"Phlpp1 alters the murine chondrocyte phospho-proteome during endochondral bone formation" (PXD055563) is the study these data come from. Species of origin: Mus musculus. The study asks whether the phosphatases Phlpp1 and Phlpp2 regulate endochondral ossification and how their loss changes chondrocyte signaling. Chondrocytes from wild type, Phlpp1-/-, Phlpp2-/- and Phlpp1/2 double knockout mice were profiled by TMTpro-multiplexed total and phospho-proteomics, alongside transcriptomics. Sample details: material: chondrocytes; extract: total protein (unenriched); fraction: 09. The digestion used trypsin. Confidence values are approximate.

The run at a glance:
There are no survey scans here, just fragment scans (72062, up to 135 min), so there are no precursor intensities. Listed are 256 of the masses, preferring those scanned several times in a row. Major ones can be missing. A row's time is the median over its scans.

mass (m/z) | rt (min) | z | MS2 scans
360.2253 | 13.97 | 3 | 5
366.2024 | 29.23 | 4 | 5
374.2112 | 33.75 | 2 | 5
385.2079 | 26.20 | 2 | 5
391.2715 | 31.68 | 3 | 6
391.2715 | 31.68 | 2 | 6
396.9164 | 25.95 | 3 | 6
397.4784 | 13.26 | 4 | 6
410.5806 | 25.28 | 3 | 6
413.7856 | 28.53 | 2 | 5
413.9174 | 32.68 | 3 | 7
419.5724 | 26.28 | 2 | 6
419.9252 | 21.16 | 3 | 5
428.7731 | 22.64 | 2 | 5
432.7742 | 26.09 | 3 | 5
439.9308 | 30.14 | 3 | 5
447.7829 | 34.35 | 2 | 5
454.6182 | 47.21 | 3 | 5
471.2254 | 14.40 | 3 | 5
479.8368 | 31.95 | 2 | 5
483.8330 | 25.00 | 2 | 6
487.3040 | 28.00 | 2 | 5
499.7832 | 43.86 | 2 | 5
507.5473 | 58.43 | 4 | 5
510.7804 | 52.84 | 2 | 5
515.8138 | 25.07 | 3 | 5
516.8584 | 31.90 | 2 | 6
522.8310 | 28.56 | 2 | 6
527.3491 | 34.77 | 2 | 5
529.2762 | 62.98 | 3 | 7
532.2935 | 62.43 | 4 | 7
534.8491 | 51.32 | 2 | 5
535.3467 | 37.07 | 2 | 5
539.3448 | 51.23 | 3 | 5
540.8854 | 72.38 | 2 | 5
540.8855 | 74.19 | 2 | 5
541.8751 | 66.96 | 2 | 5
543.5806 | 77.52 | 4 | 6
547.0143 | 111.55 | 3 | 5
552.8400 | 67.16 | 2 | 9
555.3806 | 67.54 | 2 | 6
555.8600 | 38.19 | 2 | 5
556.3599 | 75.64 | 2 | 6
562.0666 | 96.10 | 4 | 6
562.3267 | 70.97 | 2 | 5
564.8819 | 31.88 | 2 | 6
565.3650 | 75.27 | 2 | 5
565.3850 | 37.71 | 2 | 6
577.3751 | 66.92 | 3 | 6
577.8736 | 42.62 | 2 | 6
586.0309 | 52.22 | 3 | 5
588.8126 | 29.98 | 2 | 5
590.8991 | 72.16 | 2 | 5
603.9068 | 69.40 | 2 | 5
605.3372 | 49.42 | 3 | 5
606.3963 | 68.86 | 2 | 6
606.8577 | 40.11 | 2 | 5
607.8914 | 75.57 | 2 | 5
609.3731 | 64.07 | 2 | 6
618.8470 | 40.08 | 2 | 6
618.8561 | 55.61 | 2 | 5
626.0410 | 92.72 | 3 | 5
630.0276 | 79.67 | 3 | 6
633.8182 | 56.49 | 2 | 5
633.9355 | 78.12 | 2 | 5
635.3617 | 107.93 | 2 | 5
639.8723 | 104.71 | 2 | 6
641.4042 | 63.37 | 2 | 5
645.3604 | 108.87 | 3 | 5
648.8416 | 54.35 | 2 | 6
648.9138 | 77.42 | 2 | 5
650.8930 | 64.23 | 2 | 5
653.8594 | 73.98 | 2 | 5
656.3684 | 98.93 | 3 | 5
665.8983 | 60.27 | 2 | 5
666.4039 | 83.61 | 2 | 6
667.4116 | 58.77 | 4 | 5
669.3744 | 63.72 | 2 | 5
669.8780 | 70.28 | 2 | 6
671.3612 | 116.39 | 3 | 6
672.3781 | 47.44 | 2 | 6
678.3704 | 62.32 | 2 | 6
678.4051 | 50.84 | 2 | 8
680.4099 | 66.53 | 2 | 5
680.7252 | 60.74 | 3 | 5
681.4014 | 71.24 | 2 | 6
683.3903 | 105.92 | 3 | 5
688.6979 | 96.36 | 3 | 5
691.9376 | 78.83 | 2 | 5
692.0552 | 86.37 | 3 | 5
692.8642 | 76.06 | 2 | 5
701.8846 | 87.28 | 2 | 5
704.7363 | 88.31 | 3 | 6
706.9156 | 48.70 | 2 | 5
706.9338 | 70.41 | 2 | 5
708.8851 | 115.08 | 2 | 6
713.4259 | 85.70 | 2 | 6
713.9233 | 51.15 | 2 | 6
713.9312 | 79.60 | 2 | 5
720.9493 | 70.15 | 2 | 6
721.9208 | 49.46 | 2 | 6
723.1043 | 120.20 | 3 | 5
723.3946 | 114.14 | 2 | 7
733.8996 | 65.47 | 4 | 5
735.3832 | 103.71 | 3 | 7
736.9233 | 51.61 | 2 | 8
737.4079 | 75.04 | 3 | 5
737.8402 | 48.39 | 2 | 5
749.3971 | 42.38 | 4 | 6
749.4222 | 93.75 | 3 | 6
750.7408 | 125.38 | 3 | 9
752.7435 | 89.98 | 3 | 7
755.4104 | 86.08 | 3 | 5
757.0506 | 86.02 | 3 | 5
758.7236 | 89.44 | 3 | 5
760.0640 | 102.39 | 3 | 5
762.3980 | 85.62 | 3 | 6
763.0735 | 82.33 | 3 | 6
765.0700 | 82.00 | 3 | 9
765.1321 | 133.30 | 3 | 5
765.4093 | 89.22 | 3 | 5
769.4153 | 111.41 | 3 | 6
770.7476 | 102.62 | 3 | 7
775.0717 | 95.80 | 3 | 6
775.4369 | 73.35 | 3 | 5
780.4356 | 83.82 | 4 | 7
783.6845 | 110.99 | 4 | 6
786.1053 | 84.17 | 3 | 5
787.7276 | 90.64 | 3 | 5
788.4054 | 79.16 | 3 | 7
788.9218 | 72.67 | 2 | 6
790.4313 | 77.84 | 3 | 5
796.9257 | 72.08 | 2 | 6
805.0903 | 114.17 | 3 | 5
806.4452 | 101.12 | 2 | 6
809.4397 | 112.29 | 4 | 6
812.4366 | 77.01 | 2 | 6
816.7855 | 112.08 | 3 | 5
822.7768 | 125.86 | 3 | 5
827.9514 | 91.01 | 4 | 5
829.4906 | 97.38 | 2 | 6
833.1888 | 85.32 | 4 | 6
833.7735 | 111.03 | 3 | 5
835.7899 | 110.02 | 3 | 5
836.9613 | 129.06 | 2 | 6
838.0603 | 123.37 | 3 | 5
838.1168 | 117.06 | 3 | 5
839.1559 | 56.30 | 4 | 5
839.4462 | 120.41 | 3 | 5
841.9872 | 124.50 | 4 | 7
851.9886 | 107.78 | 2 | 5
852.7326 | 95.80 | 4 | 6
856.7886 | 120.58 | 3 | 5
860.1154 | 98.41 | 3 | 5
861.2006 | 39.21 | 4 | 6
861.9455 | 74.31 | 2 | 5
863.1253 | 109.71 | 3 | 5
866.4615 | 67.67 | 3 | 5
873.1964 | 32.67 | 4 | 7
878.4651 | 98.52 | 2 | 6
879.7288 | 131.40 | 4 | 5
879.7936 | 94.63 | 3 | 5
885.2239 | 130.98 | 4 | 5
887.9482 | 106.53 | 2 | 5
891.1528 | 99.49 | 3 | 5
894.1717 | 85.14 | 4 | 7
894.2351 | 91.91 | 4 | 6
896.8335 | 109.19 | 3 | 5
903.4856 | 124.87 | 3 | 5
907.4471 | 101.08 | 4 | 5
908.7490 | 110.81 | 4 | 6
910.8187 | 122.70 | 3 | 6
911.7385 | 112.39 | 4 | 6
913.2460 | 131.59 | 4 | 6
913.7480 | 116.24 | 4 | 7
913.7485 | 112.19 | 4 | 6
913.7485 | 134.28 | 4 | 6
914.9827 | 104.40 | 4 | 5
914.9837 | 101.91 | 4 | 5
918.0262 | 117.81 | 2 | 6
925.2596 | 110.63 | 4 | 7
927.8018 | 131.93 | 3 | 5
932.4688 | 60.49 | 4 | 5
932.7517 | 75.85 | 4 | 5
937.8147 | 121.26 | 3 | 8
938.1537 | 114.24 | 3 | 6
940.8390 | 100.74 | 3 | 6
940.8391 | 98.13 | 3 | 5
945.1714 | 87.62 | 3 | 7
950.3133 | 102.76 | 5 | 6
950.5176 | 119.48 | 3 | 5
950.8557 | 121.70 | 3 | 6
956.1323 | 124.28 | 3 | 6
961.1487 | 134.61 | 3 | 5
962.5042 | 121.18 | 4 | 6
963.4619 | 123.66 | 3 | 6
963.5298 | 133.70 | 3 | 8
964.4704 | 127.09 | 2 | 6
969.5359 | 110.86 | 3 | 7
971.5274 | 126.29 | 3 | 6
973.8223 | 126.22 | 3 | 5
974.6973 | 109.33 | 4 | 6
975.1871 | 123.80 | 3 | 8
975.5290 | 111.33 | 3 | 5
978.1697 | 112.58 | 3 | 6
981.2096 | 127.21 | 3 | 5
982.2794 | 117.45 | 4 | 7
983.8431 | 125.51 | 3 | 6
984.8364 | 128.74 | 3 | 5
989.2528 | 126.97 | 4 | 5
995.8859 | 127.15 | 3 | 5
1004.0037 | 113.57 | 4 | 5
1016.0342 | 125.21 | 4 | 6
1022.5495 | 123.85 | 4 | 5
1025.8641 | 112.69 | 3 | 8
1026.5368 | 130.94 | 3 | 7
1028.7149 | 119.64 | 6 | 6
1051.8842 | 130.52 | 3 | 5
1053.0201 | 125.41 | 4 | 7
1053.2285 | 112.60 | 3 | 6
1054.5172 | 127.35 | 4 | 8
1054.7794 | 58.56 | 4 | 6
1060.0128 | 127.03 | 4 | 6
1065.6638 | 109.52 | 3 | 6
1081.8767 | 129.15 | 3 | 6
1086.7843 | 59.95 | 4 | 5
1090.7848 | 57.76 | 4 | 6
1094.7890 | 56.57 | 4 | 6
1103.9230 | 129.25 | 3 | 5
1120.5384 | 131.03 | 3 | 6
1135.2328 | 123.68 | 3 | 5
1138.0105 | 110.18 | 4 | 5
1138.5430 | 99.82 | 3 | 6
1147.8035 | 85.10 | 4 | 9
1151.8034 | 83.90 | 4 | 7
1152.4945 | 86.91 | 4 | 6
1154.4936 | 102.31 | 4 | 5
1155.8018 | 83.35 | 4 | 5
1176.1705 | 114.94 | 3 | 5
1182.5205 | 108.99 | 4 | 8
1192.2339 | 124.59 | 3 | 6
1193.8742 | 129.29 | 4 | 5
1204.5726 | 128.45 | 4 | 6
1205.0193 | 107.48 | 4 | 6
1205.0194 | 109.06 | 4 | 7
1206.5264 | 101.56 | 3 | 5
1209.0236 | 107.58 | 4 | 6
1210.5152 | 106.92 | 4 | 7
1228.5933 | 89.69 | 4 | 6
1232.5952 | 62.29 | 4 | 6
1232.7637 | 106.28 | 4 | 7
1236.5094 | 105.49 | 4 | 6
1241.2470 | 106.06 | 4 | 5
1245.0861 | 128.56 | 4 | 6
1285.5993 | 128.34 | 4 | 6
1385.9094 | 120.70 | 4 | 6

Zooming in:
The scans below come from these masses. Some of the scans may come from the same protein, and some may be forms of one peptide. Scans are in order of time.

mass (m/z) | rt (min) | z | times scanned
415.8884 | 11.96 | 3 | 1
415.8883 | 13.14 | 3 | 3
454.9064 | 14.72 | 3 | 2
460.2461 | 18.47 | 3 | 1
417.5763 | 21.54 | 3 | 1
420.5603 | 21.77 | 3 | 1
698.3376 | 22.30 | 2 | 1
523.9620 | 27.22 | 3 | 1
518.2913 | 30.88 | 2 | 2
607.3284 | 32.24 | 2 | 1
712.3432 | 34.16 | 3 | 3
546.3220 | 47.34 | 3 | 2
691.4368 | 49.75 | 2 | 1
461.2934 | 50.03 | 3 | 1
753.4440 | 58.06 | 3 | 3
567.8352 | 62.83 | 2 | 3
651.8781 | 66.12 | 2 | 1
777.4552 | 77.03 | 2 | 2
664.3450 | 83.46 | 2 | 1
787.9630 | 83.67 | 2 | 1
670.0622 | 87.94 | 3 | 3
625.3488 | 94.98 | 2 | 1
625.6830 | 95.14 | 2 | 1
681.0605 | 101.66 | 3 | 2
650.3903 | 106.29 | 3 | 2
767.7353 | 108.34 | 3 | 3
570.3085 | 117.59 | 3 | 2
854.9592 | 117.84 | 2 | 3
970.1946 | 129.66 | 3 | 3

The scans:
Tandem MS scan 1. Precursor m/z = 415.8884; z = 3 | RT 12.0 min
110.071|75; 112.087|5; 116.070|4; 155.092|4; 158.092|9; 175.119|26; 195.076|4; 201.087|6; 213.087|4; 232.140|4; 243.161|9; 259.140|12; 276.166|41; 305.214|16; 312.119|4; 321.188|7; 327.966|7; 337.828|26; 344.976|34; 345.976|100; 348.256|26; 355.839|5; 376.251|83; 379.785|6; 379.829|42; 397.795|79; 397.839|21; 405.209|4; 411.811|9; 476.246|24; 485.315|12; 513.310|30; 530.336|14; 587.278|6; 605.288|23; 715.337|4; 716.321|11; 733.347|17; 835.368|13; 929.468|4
Interpreted peaks: Imm-H at 110.07; Imm-R-NH3 at 112.09; y1-NH3 at 158.09; y1 at 175.12; int(EA) at 201.09; y2-NH3 at 259.14; y2 at 276.17; whole tag at 305.21; b3²⁺ at 321.19; a1 at 348.26; b1 at 376.25; y3 at 405.21; y4 at 476.25; a2 at 485.32; b2 at 513.31; y5-H2O at 587.28; y5 at 605.29; y6-H2O at 715.34; y6-NH3 at 716.32; y6 at 733.35
Potential peptides:
* (tmtpro)-AHQEAETR - 99%
From: Unconventional myosin-X (Myo10, F8VQB6)

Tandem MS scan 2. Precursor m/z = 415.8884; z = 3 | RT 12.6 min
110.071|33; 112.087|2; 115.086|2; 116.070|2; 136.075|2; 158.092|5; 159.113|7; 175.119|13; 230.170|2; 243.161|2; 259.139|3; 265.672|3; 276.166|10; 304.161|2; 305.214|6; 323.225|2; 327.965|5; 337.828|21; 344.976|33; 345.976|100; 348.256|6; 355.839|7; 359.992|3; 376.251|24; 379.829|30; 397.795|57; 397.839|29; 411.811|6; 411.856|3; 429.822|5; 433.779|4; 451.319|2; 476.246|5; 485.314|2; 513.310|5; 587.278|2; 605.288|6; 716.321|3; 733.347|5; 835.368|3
Same precursor as scan 1. Shared peaks include that scan's b1, b2, y1, y2, y4, y5 and y6.
Interpreted peaks: Imm-H at 110.07; Imm-R-NH3 at 112.09; y1-NH3 at 158.09; y1 at 175.12; y2-NH3 at 259.14; y2 at 276.17; whole tag at 305.21; a1 at 348.26; b1 at 376.25; y4 at 476.25; a2 at 485.31; b2 at 513.31; y5-H2O at 587.28; y5 at 605.29; y6-NH3 at 716.32; y6 at 733.35
Potential peptides:
* (tmtpro)-AHQEAETR - 99%
From: Unconventional myosin-X (Myo10, F8VQB6)

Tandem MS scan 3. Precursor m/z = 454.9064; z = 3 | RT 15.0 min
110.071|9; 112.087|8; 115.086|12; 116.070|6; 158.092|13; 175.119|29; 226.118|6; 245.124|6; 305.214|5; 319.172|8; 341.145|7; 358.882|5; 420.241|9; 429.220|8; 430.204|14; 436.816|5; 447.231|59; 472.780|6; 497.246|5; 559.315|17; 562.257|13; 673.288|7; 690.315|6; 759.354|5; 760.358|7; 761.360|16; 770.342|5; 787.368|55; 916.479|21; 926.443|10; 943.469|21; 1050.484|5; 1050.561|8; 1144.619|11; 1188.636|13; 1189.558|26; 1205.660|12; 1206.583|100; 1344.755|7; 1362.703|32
Interpreted peaks: Imm-R-NH3 at 112.09; y1-NH3 at 158.09; y1 at 175.12; int(PQ) at 226.12; y2-NH3 at 245.12; whole tag at 305.21; y3 at 319.17; int(PQD) at 341.15; b1 at 420.24; y4-H2O at 429.22; y4-NH3 at 430.20; y4 at 447.23; int(RPQD) at 497.25; b2-NH3 at 559.32; y5 at 562.26; y6-NH3 at 673.29; y6 at 690.32; y7-NH3 at 770.34; y7 at 787.37; b5 at 916.48; y8-NH3 at 926.44; y8 at 943.47; precursor at 1362.70
Potential peptides:
* (tmtpro)-DRPQDQGSR - 99%
From: MKIAA0218 protein (Tatdn2, Q571H2)

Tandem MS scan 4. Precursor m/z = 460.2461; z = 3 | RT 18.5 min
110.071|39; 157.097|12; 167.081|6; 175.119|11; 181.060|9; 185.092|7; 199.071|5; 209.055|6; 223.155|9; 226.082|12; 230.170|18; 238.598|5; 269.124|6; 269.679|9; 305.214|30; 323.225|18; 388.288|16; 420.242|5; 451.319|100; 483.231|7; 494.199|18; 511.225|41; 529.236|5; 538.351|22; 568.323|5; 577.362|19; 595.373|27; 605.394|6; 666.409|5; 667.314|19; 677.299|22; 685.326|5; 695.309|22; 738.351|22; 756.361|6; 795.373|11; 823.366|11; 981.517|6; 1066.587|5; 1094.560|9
Interpreted peaks: int(PS-CO) at 157.10; int(PS-H2O) at 167.08; int(PS) at 185.09; b2-H2O at 226.08; y2²⁺ at 269.68; whole tag at 305.21; y1 at 451.32; b4-H2O at 511.23; b4 at 529.24; y2 at 538.35; y8²⁺ at 568.32; y3-H2O at 577.36; y3 at 595.37; y4 at 666.41; b6-H2O at 695.31; b8-H2O at 823.37
Potential peptides:
* ENERPSAGSK(tmtpro) - 99%
From: Signal recognition particle subunit SRP68 (Srp68, Q8BMA6)

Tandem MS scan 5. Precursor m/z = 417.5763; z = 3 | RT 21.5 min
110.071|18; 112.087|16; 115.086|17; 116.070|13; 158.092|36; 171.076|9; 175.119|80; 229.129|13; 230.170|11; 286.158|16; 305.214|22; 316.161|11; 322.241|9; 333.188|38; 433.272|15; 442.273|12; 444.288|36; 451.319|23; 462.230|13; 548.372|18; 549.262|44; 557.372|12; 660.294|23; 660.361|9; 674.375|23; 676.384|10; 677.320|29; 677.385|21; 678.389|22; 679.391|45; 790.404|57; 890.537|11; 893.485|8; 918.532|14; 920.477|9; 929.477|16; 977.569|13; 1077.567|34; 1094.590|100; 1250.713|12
Interpreted peaks: Imm-R-NH3 at 112.09; y1-NH3 at 158.09; y1 at 175.12; y2-NH3 at 229.13; whole tag at 305.21; y3-NH3 at 316.16; y3 at 333.19; y4 at 462.23; y5 at 549.26; b2-NH3 at 557.37; y6-NH3 at 660.29; y6 at 677.32; y7 at 790.40; a5 at 890.54; b5 at 918.53; precursor at 1250.71
Potential peptides:
* (tmtpro)-RLQSESAR - 99%
From: Pleckstrin homology-like domain family B member 1 (Phldb1, Q6PDH0)

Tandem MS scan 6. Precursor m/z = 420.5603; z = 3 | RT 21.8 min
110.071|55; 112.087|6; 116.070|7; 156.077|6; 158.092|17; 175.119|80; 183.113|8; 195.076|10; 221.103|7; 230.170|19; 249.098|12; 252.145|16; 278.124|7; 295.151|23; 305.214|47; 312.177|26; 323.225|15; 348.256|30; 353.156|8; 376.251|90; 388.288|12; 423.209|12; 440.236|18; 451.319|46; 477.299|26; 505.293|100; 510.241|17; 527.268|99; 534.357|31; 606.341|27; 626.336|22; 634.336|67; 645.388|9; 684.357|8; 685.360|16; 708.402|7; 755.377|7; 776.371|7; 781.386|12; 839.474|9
Interpreted peaks: Imm-H at 110.07; Imm-R-NH3 at 112.09; y1-NH3 at 158.09; y1 at 175.12; y2-NH3 at 295.15; whole tag at 305.21; y2 at 312.18; a1 at 348.26; int(SQH) at 353.16; b1 at 376.25; y3-NH3 at 423.21; y3 at 440.24; a2 at 477.30; b2 at 505.29; y4-NH3 at 510.24; y4 at 527.27; a3 at 606.34; y5 at 626.34; b3 at 634.34; y6 at 755.38
Potential peptides:
* (tmtpro)-AEEVSQHR - 99%
From: Transport and Golgi organization protein 1 homolog (Mia3, Q8BI84)

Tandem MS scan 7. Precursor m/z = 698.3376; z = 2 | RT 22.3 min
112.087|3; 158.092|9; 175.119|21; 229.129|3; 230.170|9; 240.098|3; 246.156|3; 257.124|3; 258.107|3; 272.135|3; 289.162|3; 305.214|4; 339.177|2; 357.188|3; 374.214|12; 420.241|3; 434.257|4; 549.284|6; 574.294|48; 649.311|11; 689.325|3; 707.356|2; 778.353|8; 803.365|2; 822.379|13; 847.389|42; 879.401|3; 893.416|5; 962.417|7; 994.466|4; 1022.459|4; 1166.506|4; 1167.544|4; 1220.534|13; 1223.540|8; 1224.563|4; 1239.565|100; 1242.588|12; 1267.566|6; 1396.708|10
Interpreted peaks: Imm-R-NH3 at 112.09; y1-NH3 at 158.09; y1 at 175.12; y2-NH3 at 229.13; int(EQ-H2O) at 240.10; y2 at 246.16; int(EQ) at 258.11; whole tag at 305.21; y3-NH3 at 357.19; y3 at 374.21; b1 at 434.26; b2 at 549.28; y5 at 574.29; y6 at 689.33; b4 at 707.36; b5 at 822.38; y8 at 847.39; b6 at 893.42; y9 at 962.42; a7 at 994.47; b7 at 1022.46
Potential peptides:
* (tmtpro)-EDGTDAEQAR - 99%
From: Transport and Golgi organization protein 1 homolog (Mia3, Q8BI84)

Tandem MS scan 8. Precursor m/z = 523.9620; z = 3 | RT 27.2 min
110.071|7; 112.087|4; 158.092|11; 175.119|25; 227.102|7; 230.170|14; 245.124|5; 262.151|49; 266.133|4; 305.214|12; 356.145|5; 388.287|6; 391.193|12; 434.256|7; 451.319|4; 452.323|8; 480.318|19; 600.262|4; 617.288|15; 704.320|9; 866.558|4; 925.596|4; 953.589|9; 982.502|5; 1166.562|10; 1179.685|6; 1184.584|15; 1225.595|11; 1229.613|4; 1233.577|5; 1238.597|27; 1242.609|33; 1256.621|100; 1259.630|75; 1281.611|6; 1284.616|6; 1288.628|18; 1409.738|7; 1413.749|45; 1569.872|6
Interpreted peaks: Imm-R-NH3 at 112.09; y1-NH3 at 158.09; y1 at 175.12; y2-NH3 at 245.12; y2 at 262.15; whole tag at 305.21; int(PEE) at 356.15; y3 at 391.19; b1 at 434.26; y5-NH3 at 600.26; y5 at 617.29; y6 at 704.32; b2 at 866.56; a3 at 925.60; b3 at 953.59; b5 at 1179.69; precursor at 1569.87
Potential peptides:
* (tmtpro)-EK(tmtpro)SPEESR - 99%
From: Transport and Golgi organization protein 1 homolog (Mia3, Q8BI84)

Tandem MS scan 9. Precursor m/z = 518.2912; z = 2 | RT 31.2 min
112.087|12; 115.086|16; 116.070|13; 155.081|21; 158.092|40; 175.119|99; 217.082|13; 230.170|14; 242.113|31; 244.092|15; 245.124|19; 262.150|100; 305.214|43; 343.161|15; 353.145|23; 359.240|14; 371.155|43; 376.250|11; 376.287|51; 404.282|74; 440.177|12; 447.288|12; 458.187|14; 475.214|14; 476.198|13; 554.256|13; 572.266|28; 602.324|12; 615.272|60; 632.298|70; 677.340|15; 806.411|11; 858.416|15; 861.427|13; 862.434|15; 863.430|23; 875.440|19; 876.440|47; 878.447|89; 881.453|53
Interpreted peaks: Imm-R-NH3 at 112.09; int(PG) at 155.08; y1-NH3 at 158.09; y1 at 175.12; int(SE) at 217.08; int(PGS) at 242.11; y2-NH3 at 245.12; y2 at 262.15; whole tag at 305.21; int(PGSE) at 371.16; a1 at 376.29; b1 at 404.28; int(PGSES) at 458.19; y6-NH3 at 615.27; y6 at 632.30
Potential peptides:
* (tmtpro)-VPGSESR - 90%
From: Transport and Golgi organization protein 1 homolog (Mia3, Q8BI84)

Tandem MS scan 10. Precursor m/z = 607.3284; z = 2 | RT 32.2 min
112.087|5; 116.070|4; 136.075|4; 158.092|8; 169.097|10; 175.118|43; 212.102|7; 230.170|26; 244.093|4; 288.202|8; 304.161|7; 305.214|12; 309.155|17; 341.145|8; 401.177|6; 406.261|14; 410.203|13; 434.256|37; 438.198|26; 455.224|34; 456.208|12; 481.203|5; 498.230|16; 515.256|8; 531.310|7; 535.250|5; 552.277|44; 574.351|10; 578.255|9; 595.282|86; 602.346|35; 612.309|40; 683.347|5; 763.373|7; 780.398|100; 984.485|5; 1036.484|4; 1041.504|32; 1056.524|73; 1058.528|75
Interpreted peaks: Imm-R-NH3 at 112.09; y1-NH3 at 158.09; int(PA) at 169.10; y1 at 175.12; int(PN) at 212.10; int(NE) at 244.09; y2 at 304.16; whole tag at 305.21; int(PPN) at 309.16; int(PNE) at 341.15; y3-NH3 at 401.18; a1 at 406.26; b1 at 434.26; int(PPNE) at 438.20; y4-NH3 at 498.23; y4 at 515.26; b2 at 531.31; a3 at 574.35; y5-NH3 at 595.28; b3 at 602.35; y5 at 612.31; y6 at 683.35; y7-NH3 at 763.37; y7 at 780.40
Potential peptides:
* (tmtpro)-EPAPPNER - 99%
From: Endoplasmic reticulum mannosyl-oligosaccharide 1,2-alpha-mannosidase (Man1b1, A2AJ15)

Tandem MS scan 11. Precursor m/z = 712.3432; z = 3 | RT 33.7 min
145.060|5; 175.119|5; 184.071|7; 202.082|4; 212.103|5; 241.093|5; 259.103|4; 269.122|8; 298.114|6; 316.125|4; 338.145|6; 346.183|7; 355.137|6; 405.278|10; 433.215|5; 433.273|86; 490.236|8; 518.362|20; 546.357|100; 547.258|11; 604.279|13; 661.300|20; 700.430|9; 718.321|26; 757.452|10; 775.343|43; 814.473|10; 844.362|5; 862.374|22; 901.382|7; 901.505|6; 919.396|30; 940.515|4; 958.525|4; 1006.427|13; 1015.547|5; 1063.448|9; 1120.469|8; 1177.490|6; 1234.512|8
Interpreted peaks: int(GS) at 145.06; y1 at 175.12; int(GGS-H2O) at 184.07; int(GGS) at 202.08; int(PGG) at 212.10; int(GGGS) at 259.10; int(PGGG) at 269.12; y4 at 346.18; a1 at 405.28; y5 at 433.22; b1 at 433.27; y6 at 490.24; a2 at 518.36; b2 at 546.36; y7 at 547.26; y8 at 604.28; y9 at 661.30; b4 at 700.43; y10 at 718.32; b5 at 757.45; y11 at 775.34; b6 at 814.47; y12-H2O at 844.36; y12 at 862.37; y13-H2O at 901.38; b7 at 901.51; y13 at 919.40; b8-H2O at 940.52; b8 at 958.53; y14 at 1006.43; b9 at 1015.55; y15 at 1063.45; y16 at 1120.47; y17 at 1177.49; y18 at 1234.51
Potential peptides:
* (tmtpro)-QIPGGGSGGGGSGSGGGGGGSGGGR - 99%
From: Signal recognition particle subunit SRP68 (Srp68, Q8BMA6)

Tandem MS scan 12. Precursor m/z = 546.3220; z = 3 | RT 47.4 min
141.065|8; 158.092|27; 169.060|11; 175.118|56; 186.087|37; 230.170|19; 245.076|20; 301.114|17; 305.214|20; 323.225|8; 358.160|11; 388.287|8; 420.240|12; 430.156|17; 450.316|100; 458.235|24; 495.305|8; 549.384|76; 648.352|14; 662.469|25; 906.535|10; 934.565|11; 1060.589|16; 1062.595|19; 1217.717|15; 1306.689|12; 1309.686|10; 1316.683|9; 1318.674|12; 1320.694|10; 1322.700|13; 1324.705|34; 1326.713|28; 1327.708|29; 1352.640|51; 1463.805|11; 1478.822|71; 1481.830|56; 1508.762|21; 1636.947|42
Interpreted peaks: y1-NH3 at 158.09; y1 at 175.12; whole tag at 305.21; b1 at 420.24; y4 at 458.24; y6²⁺ at 495.31; b3 at 648.35; y8 at 1217.72; precursor at 1636.95
Potential peptides:
* (tmtpro)-DVEVK(tmtpro)PADR - 99%
From: Endoplasmic reticulum mannosyl-oligosaccharide 1,2-alpha-mannosidase (Man1b1, A2AJ15)

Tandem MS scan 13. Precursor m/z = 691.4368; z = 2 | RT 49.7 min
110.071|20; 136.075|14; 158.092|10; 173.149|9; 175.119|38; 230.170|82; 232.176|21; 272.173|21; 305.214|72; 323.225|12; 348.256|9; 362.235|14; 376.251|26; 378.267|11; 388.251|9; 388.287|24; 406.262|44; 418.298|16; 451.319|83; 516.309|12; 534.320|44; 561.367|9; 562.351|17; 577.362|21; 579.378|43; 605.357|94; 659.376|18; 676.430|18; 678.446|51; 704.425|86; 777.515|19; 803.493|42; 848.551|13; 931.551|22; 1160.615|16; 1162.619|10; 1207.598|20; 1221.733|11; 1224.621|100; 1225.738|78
Interpreted peaks: whole tag at 305.21; a1 at 378.27; b1 at 406.26; y1 at 451.32; b2-H2O at 516.31; b2 at 534.32; y2-H2O at 561.37; y2-NH3 at 562.35; a3 at 577.36; y2 at 579.38; b3 at 605.36; a4 at 676.43; y3 at 678.45; b4 at 704.43; y4 at 777.52; b5 at 803.49; y5 at 848.55; b6 at 931.55
Potential peptides:
* (tmtpro)-TQAVVQK(tmtpro) - 99%
From: Pleckstrin homology-like domain family B member 1 (Phldb1, Q6PDH0)

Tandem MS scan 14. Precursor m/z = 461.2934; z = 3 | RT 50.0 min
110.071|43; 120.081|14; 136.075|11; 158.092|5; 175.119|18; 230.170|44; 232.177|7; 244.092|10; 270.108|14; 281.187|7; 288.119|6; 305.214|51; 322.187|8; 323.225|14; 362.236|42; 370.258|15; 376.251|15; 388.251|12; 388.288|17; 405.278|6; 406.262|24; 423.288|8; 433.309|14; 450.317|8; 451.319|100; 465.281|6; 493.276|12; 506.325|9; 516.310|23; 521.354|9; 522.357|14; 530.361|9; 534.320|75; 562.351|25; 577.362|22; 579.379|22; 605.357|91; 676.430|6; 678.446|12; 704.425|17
Same neutral mass as scan 13, in a different charge state and at about the same time. Recurring here: that scan's b1, b2, b3, b4, y1, y2 and y3.
Interpreted peaks: whole tag at 305.21; b1 at 406.26; y1-H2O at 433.31; y1 at 451.32; a2 at 506.33; b2-H2O at 516.31; b2 at 534.32; y2-NH3 at 562.35; a3 at 577.36; y2 at 579.38; b3 at 605.36; a4 at 676.43; y3 at 678.45; b4 at 704.43
Potential peptides:
* (tmtpro)-TQAVVQK(tmtpro) - 99%
From: Pleckstrin homology-like domain family B member 1 (Phldb1, Q6PDH0)

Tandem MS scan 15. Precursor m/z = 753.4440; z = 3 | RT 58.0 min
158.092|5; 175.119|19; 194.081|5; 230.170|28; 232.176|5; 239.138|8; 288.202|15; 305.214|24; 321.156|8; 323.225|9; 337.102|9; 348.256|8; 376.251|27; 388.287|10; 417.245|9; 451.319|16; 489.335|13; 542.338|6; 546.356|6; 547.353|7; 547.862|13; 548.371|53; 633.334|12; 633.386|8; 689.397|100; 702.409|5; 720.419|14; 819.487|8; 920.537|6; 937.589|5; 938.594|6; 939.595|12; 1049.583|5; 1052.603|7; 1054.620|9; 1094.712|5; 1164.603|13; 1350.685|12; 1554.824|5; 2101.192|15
Interpreted peaks: whole tag at 305.21; a1 at 348.26; b1 at 376.25; y1 at 451.32; b2 at 489.34; b3 at 546.36; y4²⁺ at 547.86; y2 at 548.37; b4 at 633.39; b5-H2O at 702.41; b5 at 720.42; b6 at 819.49; b7 at 920.54; b8 at 1049.58; y4 at 1094.71; b9 at 1164.60
Potential peptides:
* (tmtpro)-ALGSSVTEN(deam)NK(tmtpro)PK(tmtpro) - 99%
From: Transport and Golgi organization protein 1 homolog (Mia3, Q8BI84)

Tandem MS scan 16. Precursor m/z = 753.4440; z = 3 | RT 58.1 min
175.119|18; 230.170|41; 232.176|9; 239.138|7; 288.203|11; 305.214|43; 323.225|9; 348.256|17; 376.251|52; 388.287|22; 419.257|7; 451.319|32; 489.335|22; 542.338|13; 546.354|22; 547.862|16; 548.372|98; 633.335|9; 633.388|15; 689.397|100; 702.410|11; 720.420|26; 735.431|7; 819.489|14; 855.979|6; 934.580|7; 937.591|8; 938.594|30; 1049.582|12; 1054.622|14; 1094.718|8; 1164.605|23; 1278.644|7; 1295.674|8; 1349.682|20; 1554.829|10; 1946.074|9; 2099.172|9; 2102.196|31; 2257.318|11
Same precursor as scan 15 and at about the same time. The peaks in common include that scan's b5, b6, b8, b9, y1, y2, y4 and y4²⁺.
Interpreted peaks: whole tag at 305.21; a1 at 348.26; b1 at 376.25; y1 at 451.32; b2 at 489.34; b3 at 546.35; y4²⁺ at 547.86; y2 at 548.37; b4 at 633.39; b5-H2O at 702.41; b5 at 720.42; b6 at 819.49; b11²⁺ at 855.98; b8 at 1049.58; y4 at 1094.72; b9 at 1164.61; b10 at 1278.64
Potential peptides:
* (tmtpro)-ALGSSVTEN(deam)NK(tmtpro)PK(tmtpro) - 99%
From: Transport and Golgi organization protein 1 homolog (Mia3, Q8BI84)

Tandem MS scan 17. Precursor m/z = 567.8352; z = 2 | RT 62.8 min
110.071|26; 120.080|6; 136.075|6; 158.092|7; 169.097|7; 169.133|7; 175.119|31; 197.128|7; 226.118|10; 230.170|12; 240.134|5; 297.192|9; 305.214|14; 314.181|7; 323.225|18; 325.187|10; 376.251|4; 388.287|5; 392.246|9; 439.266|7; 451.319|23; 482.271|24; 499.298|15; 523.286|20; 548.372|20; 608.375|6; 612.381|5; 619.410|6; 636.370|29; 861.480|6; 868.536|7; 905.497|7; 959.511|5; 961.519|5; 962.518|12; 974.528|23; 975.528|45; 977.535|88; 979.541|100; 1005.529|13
Interpreted peaks: y1-NH3 at 158.09; y1 at 175.12; int(PAG) at 226.12; whole tag at 305.21; y3-NH3 at 314.18; int(PAGV) at 325.19; b1 at 392.25; y5-NH3 at 482.27; y5 at 499.30; b2 at 523.29; a3 at 608.38; y6 at 612.38; b3 at 636.37; b6 at 861.48
Potential peptides:
* (tmtpro)-SMIPAGVR - 99%
From: Pleckstrin homology-like domain family B member 1 (Phldb1, Q6PDH0)

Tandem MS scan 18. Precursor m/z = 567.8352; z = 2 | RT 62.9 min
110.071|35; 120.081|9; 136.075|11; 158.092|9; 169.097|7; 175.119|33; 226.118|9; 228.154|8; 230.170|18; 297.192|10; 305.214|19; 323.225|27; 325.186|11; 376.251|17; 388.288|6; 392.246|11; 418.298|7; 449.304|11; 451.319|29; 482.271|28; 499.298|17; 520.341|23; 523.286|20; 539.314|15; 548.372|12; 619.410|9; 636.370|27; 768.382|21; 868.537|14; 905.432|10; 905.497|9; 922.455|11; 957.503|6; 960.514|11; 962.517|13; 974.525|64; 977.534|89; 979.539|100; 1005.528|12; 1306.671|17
The same precursor as scan 17 and at about the same time. Recurring here: scan 17's b1, b2, b3, y1 and y5.
Interpreted peaks: y1-NH3 at 158.09; y1 at 175.12; whole tag at 305.21; b1 at 392.25; y5-NH3 at 482.27; y5 at 499.30; b2 at 523.29; b3 at 636.37
Potential peptides:
* (tmtpro)-SMIPAGVR - 98%
From: Pleckstrin homology-like domain family B member 1 (Phldb1, Q6PDH0)

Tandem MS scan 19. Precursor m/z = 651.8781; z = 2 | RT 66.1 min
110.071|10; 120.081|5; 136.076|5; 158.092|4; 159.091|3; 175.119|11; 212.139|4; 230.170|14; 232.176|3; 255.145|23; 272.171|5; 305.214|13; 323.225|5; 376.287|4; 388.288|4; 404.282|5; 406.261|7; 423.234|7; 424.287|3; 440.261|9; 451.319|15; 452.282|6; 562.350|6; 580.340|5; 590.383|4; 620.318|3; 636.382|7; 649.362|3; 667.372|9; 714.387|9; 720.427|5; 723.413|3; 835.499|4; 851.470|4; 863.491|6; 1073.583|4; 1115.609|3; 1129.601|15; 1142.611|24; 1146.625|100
Interpreted peaks: Imm-F at 120.08; y1-NH3 at 158.09; y1 at 175.12; y2-NH3 at 255.15; y2 at 272.17; whole tag at 305.21; y4-NH3 at 423.23; a1 at 424.29; y4 at 440.26; b1 at 452.28; b2 at 580.34; y6 at 636.38; b3-H2O at 649.36; b3 at 667.37; y7 at 723.41; a5 at 835.50; y8 at 851.47; b5 at 863.49
Potential peptides:
* (tmtpro)-FQSPVPAPR - 99%
From: Pleckstrin homology-like domain family B member 1 (Phldb1, Q6PDH0)

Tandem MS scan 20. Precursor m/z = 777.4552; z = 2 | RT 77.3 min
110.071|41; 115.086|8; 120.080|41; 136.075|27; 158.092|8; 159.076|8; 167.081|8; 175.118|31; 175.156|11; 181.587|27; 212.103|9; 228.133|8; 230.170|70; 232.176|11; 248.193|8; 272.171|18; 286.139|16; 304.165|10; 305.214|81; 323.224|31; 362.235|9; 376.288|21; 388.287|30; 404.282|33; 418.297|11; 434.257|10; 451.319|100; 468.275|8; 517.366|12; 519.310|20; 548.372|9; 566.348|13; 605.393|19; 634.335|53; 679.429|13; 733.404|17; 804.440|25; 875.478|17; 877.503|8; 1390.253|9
Interpreted peaks: int(DVA) at 286.14; whole tag at 305.21; a1 at 376.29; b1 at 404.28; y1 at 451.32; b2 at 519.31; y2 at 566.35; b3 at 634.34; y3 at 679.43; b4 at 733.40; b5 at 804.44; b6 at 875.48
Potential peptides:
* (tmtpro)-VDDVAALDK(tmtpro) - 99%
From: Glycogen phosphorylase, liver form (Pygl, Q9ET01)

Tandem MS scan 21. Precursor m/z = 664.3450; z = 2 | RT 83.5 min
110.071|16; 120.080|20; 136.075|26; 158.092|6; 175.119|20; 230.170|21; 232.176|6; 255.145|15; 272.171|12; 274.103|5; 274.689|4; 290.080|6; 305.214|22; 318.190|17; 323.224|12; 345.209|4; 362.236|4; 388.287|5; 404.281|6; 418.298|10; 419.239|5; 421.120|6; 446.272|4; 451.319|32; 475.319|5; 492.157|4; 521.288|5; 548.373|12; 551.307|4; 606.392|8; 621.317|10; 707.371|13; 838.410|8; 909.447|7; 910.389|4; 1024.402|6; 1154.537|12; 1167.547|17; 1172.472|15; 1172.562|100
Interpreted peaks: Imm-F at 120.08; y1-NH3 at 158.09; y1 at 175.12; y2-NH3 at 255.15; y2 at 272.17; whole tag at 305.21; b1 at 418.30; y3 at 419.24; int(C(cam)EM) at 421.12; int(C(cam)EMA) at 492.16; y5 at 621.32; b3 at 707.37; b4 at 838.41; b5 at 909.45; y7 at 910.39
Potential peptides:
* (tmtpro)-LC(cam)EMAFPR - 99%
From: Interleukin enhancer-binding factor 2 (Ilf2, Q9CXY6)

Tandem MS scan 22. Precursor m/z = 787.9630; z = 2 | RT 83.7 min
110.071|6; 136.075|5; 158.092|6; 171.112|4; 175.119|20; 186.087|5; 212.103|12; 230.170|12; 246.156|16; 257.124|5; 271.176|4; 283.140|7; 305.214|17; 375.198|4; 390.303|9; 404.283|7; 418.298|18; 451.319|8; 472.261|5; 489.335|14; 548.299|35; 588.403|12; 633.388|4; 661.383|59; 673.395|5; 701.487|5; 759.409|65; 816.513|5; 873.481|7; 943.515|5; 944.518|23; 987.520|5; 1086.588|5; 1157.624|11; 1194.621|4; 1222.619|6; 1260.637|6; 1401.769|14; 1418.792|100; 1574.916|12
Interpreted peaks: y1-NH3 at 158.09; y1 at 175.12; int(QAG) at 257.12; y2-NH3 at 271.18; whole tag at 305.21; a1 at 390.30; b1 at 418.30; b2 at 489.34; b3 at 588.40; b4 at 701.49; y7 at 759.41; b5 at 816.51; y9 at 987.52; y10 at 1086.59; y11 at 1157.62; precursor at 1574.92
Potential peptides:
* (tmtpro)-LAVLDSQAGQIR - 99%
From: Pleckstrin homology-like domain family B member 1 (Phldb1, Q6PDH0)

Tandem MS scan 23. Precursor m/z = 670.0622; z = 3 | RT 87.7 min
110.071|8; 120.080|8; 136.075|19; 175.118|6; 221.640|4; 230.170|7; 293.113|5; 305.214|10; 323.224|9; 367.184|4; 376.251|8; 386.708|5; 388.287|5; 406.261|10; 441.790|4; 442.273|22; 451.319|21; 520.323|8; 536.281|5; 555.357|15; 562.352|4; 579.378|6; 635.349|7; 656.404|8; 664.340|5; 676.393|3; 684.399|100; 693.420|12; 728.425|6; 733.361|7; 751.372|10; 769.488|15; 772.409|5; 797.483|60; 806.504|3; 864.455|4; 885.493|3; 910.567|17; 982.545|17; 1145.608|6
Interpreted peaks: Imm-H at 110.07; Imm-Y at 136.08; b1²⁺ at 221.64; int(YE) at 293.11; whole tag at 305.21; b1 at 442.27; y1 at 451.32; b2 at 555.36; y2-NH3 at 562.35; y2 at 579.38; a3 at 656.40; y3-NH3 at 676.39; b3 at 684.40; y3 at 693.42; a4 at 769.49; b4 at 797.48; y4 at 806.50; b5 at 910.57
Potential peptides:
* (tmtpro)-HLEIIYEINQK(tmtpro) - 99%
From: Glycogen phosphorylase, liver form (Pygl, Q9ET01)

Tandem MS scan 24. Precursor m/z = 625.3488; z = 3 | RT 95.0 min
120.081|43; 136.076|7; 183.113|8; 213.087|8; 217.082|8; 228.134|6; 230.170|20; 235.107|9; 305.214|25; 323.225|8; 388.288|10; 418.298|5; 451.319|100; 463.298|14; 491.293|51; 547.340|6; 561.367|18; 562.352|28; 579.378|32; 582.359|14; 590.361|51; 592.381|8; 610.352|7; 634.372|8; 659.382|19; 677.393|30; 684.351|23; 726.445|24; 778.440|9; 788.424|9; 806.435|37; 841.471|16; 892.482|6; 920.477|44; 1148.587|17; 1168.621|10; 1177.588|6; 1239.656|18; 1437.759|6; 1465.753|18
Interpreted peaks: Imm-F at 120.08; int(SE) at 217.08; int(NL) at 228.13; whole tag at 305.21; y1 at 451.32; a1 at 463.30; b1 at 491.29; y2-H2O at 561.37; y2-NH3 at 562.35; y2 at 579.38; b2 at 590.36; b3-H2O at 659.38; b3 at 677.39; y3 at 726.45; a4 at 778.44; b4-H2O at 788.42; b4 at 806.44; y4 at 841.47; a5 at 892.48; b5 at 920.48; b7 at 1148.59
Potential peptides:
* (tmtpro)-WVSENLDFQK(tmtpro) - 99%
From: Endoplasmic reticulum mannosyl-oligosaccharide 1,2-alpha-mannosidase (Man1b1, A2AJ15)

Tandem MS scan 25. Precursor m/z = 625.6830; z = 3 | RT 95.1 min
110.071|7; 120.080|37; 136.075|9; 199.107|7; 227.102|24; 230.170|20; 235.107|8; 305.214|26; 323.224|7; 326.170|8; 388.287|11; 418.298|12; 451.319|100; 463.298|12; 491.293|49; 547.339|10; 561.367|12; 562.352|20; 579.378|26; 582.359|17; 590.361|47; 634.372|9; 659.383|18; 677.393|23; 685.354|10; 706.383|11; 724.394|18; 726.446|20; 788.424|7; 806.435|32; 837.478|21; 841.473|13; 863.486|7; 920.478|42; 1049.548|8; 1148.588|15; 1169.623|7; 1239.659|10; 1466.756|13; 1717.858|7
Interpreted peaks: Imm-F at 120.08; whole tag at 305.21; y1 at 451.32; a1 at 463.30; b1 at 491.29; y2-H2O at 561.37; y2-NH3 at 562.35; y2 at 579.38; b2 at 590.36; b3-H2O at 659.38; b3 at 677.39; y3 at 726.45; b4-H2O at 788.42; b4 at 806.44; y4 at 841.47; b5 at 920.48; b7 at 1148.59
Potential peptides:
* (tmtpro)-WVSENLDFQK(tmtpro) at M+1 - 99%
From: Endoplasmic reticulum mannosyl-oligosaccharide 1,2-alpha-mannosidase (Man1b1, A2AJ15)

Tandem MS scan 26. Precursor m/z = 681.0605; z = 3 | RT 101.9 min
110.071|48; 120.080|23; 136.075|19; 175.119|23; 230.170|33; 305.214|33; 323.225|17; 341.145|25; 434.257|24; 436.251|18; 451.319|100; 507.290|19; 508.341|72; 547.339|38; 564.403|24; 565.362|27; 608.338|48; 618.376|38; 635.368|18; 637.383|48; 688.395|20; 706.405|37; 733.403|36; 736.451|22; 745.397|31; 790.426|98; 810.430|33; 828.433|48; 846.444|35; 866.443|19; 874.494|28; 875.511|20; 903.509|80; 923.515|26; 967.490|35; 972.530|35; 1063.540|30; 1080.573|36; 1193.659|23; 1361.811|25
Interpreted peaks: whole tag at 305.21; y1 at 451.32; y2 at 564.40; b3 at 635.37; b4-H2O at 688.40; b4 at 706.41; b6-H2O at 874.49
Potential peptides:
* (tmtpro)-TQTAVSIVEEDLK(tmtpro) - 90%
From: Transport and Golgi organization protein 1 homolog (Mia3, Q8BI84)

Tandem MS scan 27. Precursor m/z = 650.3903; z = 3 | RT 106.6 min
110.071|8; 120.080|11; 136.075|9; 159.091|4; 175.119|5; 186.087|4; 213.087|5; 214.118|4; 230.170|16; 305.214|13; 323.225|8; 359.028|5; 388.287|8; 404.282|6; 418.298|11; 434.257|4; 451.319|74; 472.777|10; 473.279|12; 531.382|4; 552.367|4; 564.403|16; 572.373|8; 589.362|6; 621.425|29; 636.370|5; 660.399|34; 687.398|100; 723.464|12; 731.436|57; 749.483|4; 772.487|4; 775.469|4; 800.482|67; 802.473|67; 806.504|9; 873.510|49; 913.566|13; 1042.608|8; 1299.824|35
Interpreted peaks: int(GQ) at 186.09; whole tag at 305.21; y1 at 451.32; y2 at 564.40; b3 at 572.37; y3 at 621.43; b4 at 687.40; y4 at 749.48; a5 at 772.49; b5 at 800.48; y5 at 806.50; b6 at 913.57; b7 at 1042.61
Potential peptides:
* (tmtpro)-GPLDLIETGQGLK(tmtpro) - 99%
From: Pleckstrin homology-like domain family B member 1 (Phldb1, Q6PDH0)

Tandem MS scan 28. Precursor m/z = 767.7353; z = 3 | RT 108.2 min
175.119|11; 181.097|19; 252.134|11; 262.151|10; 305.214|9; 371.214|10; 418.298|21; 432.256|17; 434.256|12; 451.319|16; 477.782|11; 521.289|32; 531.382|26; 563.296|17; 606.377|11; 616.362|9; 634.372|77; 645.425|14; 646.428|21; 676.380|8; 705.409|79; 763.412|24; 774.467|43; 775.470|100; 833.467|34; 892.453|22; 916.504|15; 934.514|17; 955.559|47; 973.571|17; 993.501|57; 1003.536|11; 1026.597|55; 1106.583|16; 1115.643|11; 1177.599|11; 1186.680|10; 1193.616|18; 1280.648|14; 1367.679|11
Interpreted peaks: y1 at 175.12; y2 at 262.15; whole tag at 305.21; y4 at 432.26; b1 at 434.26; b2 at 521.29; y5 at 563.30; a3 at 606.38; b3-H2O at 616.36; b3 at 634.37; y6 at 676.38; b4 at 705.41; y7 at 763.41; b5 at 833.47; y8 at 892.45; b6-H2O at 916.50; b6 at 934.51; y9 at 993.50; b7-H2O at 1003.54; y10 at 1106.58; b9-H2O at 1177.60; y11 at 1193.62; y12 at 1280.65; y13 at 1367.68
Potential peptides:
* (tmtpro)-ESLAQTSSSITESLMGISR - 99%
From: Vesicle transport protein SEC20 (Bnip1, Q6QD59)

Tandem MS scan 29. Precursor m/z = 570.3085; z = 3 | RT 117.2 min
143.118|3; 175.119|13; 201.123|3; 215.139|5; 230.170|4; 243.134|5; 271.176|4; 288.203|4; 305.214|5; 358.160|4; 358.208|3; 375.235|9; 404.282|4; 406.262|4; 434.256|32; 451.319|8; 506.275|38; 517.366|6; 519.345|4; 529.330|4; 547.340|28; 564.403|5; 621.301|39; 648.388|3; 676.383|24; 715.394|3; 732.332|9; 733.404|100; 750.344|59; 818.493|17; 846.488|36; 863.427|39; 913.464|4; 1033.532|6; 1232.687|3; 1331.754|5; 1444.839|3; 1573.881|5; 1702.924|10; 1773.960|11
Interpreted peaks: y1 at 175.12; int(SI) at 201.12; int(LE-CO) at 215.14; int(LE) at 243.13; y2-NH3 at 271.18; y2 at 288.20; whole tag at 305.21; int(LED) at 358.16; y3-NH3 at 358.21; y3 at 375.24; a1 at 406.26; b1 at 434.26; y4 at 506.28; a2 at 519.35; b2-H2O at 529.33; b2 at 547.34; y5 at 621.30; a3 at 648.39; b3 at 676.38; b4-H2O at 715.39; y6-H2O at 732.33; b4 at 733.40; y6 at 750.34; a5 at 818.49; b5 at 846.49; y7 at 863.43; y9 at 1033.53
Potential peptides:
* (tmtpro)-ELEGLLEDMSIR - 99%
From: Transport and Golgi organization protein 1 homolog (Mia3, Q8BI84)

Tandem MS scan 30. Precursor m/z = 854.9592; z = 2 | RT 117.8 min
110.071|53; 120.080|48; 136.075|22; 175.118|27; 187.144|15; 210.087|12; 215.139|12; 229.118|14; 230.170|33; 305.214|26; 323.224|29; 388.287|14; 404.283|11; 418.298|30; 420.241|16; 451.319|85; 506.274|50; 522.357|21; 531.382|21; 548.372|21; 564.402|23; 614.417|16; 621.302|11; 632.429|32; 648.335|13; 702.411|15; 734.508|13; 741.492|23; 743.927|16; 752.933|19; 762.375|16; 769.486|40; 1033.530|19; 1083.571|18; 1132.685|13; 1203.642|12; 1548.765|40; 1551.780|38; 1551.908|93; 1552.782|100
The same neutral mass as scan 29, at another charge. The peaks in common include that scan's y1, y4, y5 and y9.
Interpreted peaks: y1 at 175.12; whole tag at 305.21; y4 at 506.27; y5 at 621.30; y9 at 1033.53; b8 at 1203.64
Potential peptides:
* (tmtpro)-ELEGLLEDMSIR - 85%
From: Transport and Golgi organization protein 1 homolog (Mia3, Q8BI84)

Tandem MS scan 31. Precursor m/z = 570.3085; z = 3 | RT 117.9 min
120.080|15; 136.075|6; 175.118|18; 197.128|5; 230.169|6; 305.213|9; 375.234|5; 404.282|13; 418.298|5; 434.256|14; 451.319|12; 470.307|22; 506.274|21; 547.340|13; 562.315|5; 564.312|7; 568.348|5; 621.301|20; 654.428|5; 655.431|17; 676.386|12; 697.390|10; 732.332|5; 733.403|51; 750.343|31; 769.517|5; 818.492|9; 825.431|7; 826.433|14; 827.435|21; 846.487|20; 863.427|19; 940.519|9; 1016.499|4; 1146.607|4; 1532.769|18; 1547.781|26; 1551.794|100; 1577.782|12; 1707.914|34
Same precursor as scan 29. The peaks in common include scan 29's b4, b5, y1, y3, y4, y5, y6 and y7.
Interpreted peaks: y1 at 175.12; whole tag at 305.21; y3 at 375.23; b1 at 434.26; y4 at 506.27; b2 at 547.34; y5 at 621.30; b3 at 676.39; y6-H2O at 732.33; b4 at 733.40; y6 at 750.34; a5 at 818.49; b5 at 846.49; y7 at 863.43; y9-NH3 at 1016.50
Potential peptides:
* (tmtpro)-ELEGLLEDMSIR - 99%
From: Transport and Golgi organization protein 1 homolog (Mia3, Q8BI84)

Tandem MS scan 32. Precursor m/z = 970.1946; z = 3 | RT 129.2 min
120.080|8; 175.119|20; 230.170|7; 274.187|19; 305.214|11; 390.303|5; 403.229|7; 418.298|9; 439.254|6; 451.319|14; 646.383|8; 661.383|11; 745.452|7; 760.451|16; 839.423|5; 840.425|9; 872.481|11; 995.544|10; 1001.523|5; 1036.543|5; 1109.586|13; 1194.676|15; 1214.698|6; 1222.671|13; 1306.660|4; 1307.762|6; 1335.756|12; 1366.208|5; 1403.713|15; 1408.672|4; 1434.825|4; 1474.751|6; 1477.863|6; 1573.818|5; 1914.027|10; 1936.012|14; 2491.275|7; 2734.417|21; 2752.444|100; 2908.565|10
Interpreted peaks: Imm-F at 120.08; y1 at 175.12; y2 at 274.19; whole tag at 305.21; a1 at 390.30; y3 at 403.23; b1 at 418.30; b3 at 646.38; b4 at 745.45; y7 at 872.48; b6 at 995.54; y8 at 1001.52; b7 at 1109.59; a8 at 1194.68; b8 at 1222.67; y11 at 1306.66; a9 at 1307.76; b9 at 1335.76; y12 at 1403.71; b10 at 1434.83; y13 at 1474.75; y14 at 1573.82; y17 at 1914.03; y22 at 2491.28; precursor at 2908.57
Potential peptides:
* (tmtpro)-INNVIDNLIVAPGTFEVQIEEVR, carrying a sodium ion in place of a proton (+21.982 Da) at an undetermined site - 90%
From: Interleukin enhancer-binding factor 2 (Ilf2, Q9CXY6)

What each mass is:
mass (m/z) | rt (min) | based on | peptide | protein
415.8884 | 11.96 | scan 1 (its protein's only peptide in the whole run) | (tmtpro)-AHQEAETR | Myo10 (rests on one peptide)
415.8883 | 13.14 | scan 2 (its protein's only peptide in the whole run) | (tmtpro)-AHQEAETR | Myo10 (rests on one peptide)
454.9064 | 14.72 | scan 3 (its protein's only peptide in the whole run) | (tmtpro)-DRPQDQGSR | Tatdn2 (rests on one peptide)
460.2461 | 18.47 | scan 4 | ENERPSAGSK(tmtpro) | Srp68
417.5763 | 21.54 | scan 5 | (tmtpro)-RLQSESAR | Phldb1
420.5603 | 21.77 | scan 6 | (tmtpro)-AEEVSQHR | Mia3
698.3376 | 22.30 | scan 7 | (tmtpro)-EDGTDAEQAR | Mia3
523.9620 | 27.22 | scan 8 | (tmtpro)-EK(tmtpro)SPEESR | Mia3
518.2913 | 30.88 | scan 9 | (tmtpro)-VPGSESR | Mia3
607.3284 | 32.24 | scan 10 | (tmtpro)-EPAPPNER | Man1b1
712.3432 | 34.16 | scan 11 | (tmtpro)-QIPGGGSGGGGSGSGGGGGGSGGGR | Srp68
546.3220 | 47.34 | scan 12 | (tmtpro)-DVEVK(tmtpro)PADR | Man1b1
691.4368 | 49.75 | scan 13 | (tmtpro)-TQAVVQK(tmtpro) | Phldb1
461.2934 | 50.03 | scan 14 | (tmtpro)-TQAVVQK(tmtpro) | Phldb1
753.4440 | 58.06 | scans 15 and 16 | (tmtpro)-ALGSSVTEN(deam)NK(tmtpro)PK(tmtpro) | Mia3
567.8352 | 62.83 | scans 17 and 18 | (tmtpro)-SMIPAGVR | Phldb1
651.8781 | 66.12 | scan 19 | (tmtpro)-FQSPVPAPR | Phldb1
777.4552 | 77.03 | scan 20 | (tmtpro)-VDDVAALDK(tmtpro) | Pygl
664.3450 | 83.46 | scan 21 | (tmtpro)-LC(cam)EMAFPR | Ilf2
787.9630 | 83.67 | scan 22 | (tmtpro)-LAVLDSQAGQIR | Phldb1
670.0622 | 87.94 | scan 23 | (tmtpro)-HLEIIYEINQK(tmtpro) | Pygl
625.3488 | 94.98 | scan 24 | (tmtpro)-WVSENLDFQK(tmtpro) | Man1b1
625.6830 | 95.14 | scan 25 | (tmtpro)-WVSENLDFQK(tmtpro) at M+1 | Man1b1
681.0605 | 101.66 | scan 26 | (tmtpro)-TQTAVSIVEEDLK(tmtpro) | Mia3
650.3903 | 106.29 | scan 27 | (tmtpro)-GPLDLIETGQGLK(tmtpro) | Phldb1
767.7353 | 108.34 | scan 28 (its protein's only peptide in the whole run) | (tmtpro)-ESLAQTSSSITESLMGISR | Bnip1 (rests on one peptide)
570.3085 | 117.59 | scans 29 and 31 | (tmtpro)-ELEGLLEDMSIR | Mia3
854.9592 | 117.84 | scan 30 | (tmtpro)-ELEGLLEDMSIR | Mia3
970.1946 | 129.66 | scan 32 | (tmtpro)-INNVIDNLIVAPGTFEVQIEEVR plus a sodium ion in place of a proton (+21.982 Da), site not determined | Ilf2

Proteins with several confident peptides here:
- Scans 4 and 11: 2 peptides of Signal recognition particle subunit SRP68 (Srp68, Q8BMA6). These scans cover residues 6-30 and 39-48 of its 625 residues.
- Scans 5, 13, 14, 17, 18, 19, 22 and 27: 6 peptides of Pleckstrin homology-like domain family B member 1 (Phldb1, Q6PDH0). These scans cover residues 15-34, 143-150, 385-393, 853-864 and 1198-1205 of its 1371 residues.
- Scans 6, 7, 8, 9, 15, 16, 26, 29, 30 and 31: 7 peptides of Transport and Golgi organization protein 1 homolog (Mia3, Q8BI84). These scans cover residues 157-172, 243-249, 546-558, 661-670, 928-939 and 1487-1499 of its 1930 residues.
- Scans 10, 12, 24 and 25: 3 peptides of Endoplasmic reticulum mannosyl-oligosaccharide 1,2-alpha-mannosidase (Man1b1, A2AJ15). These scans cover residues 201-208, 272-281 and 543-551 of its 658 residues.
- Scans 20 and 23: 2 peptides of Glycogen phosphorylase, liver form (Pygl, Q9ET01). These scans cover residues 400-410 and 716-724 of its 850 residues.
- Scans 21 and 32: 2 peptides of Interleukin enhancer-binding factor 2 (Ilf2, Q9CXY6). These scans cover residues 36-43 and 81-103 of its 390 residues.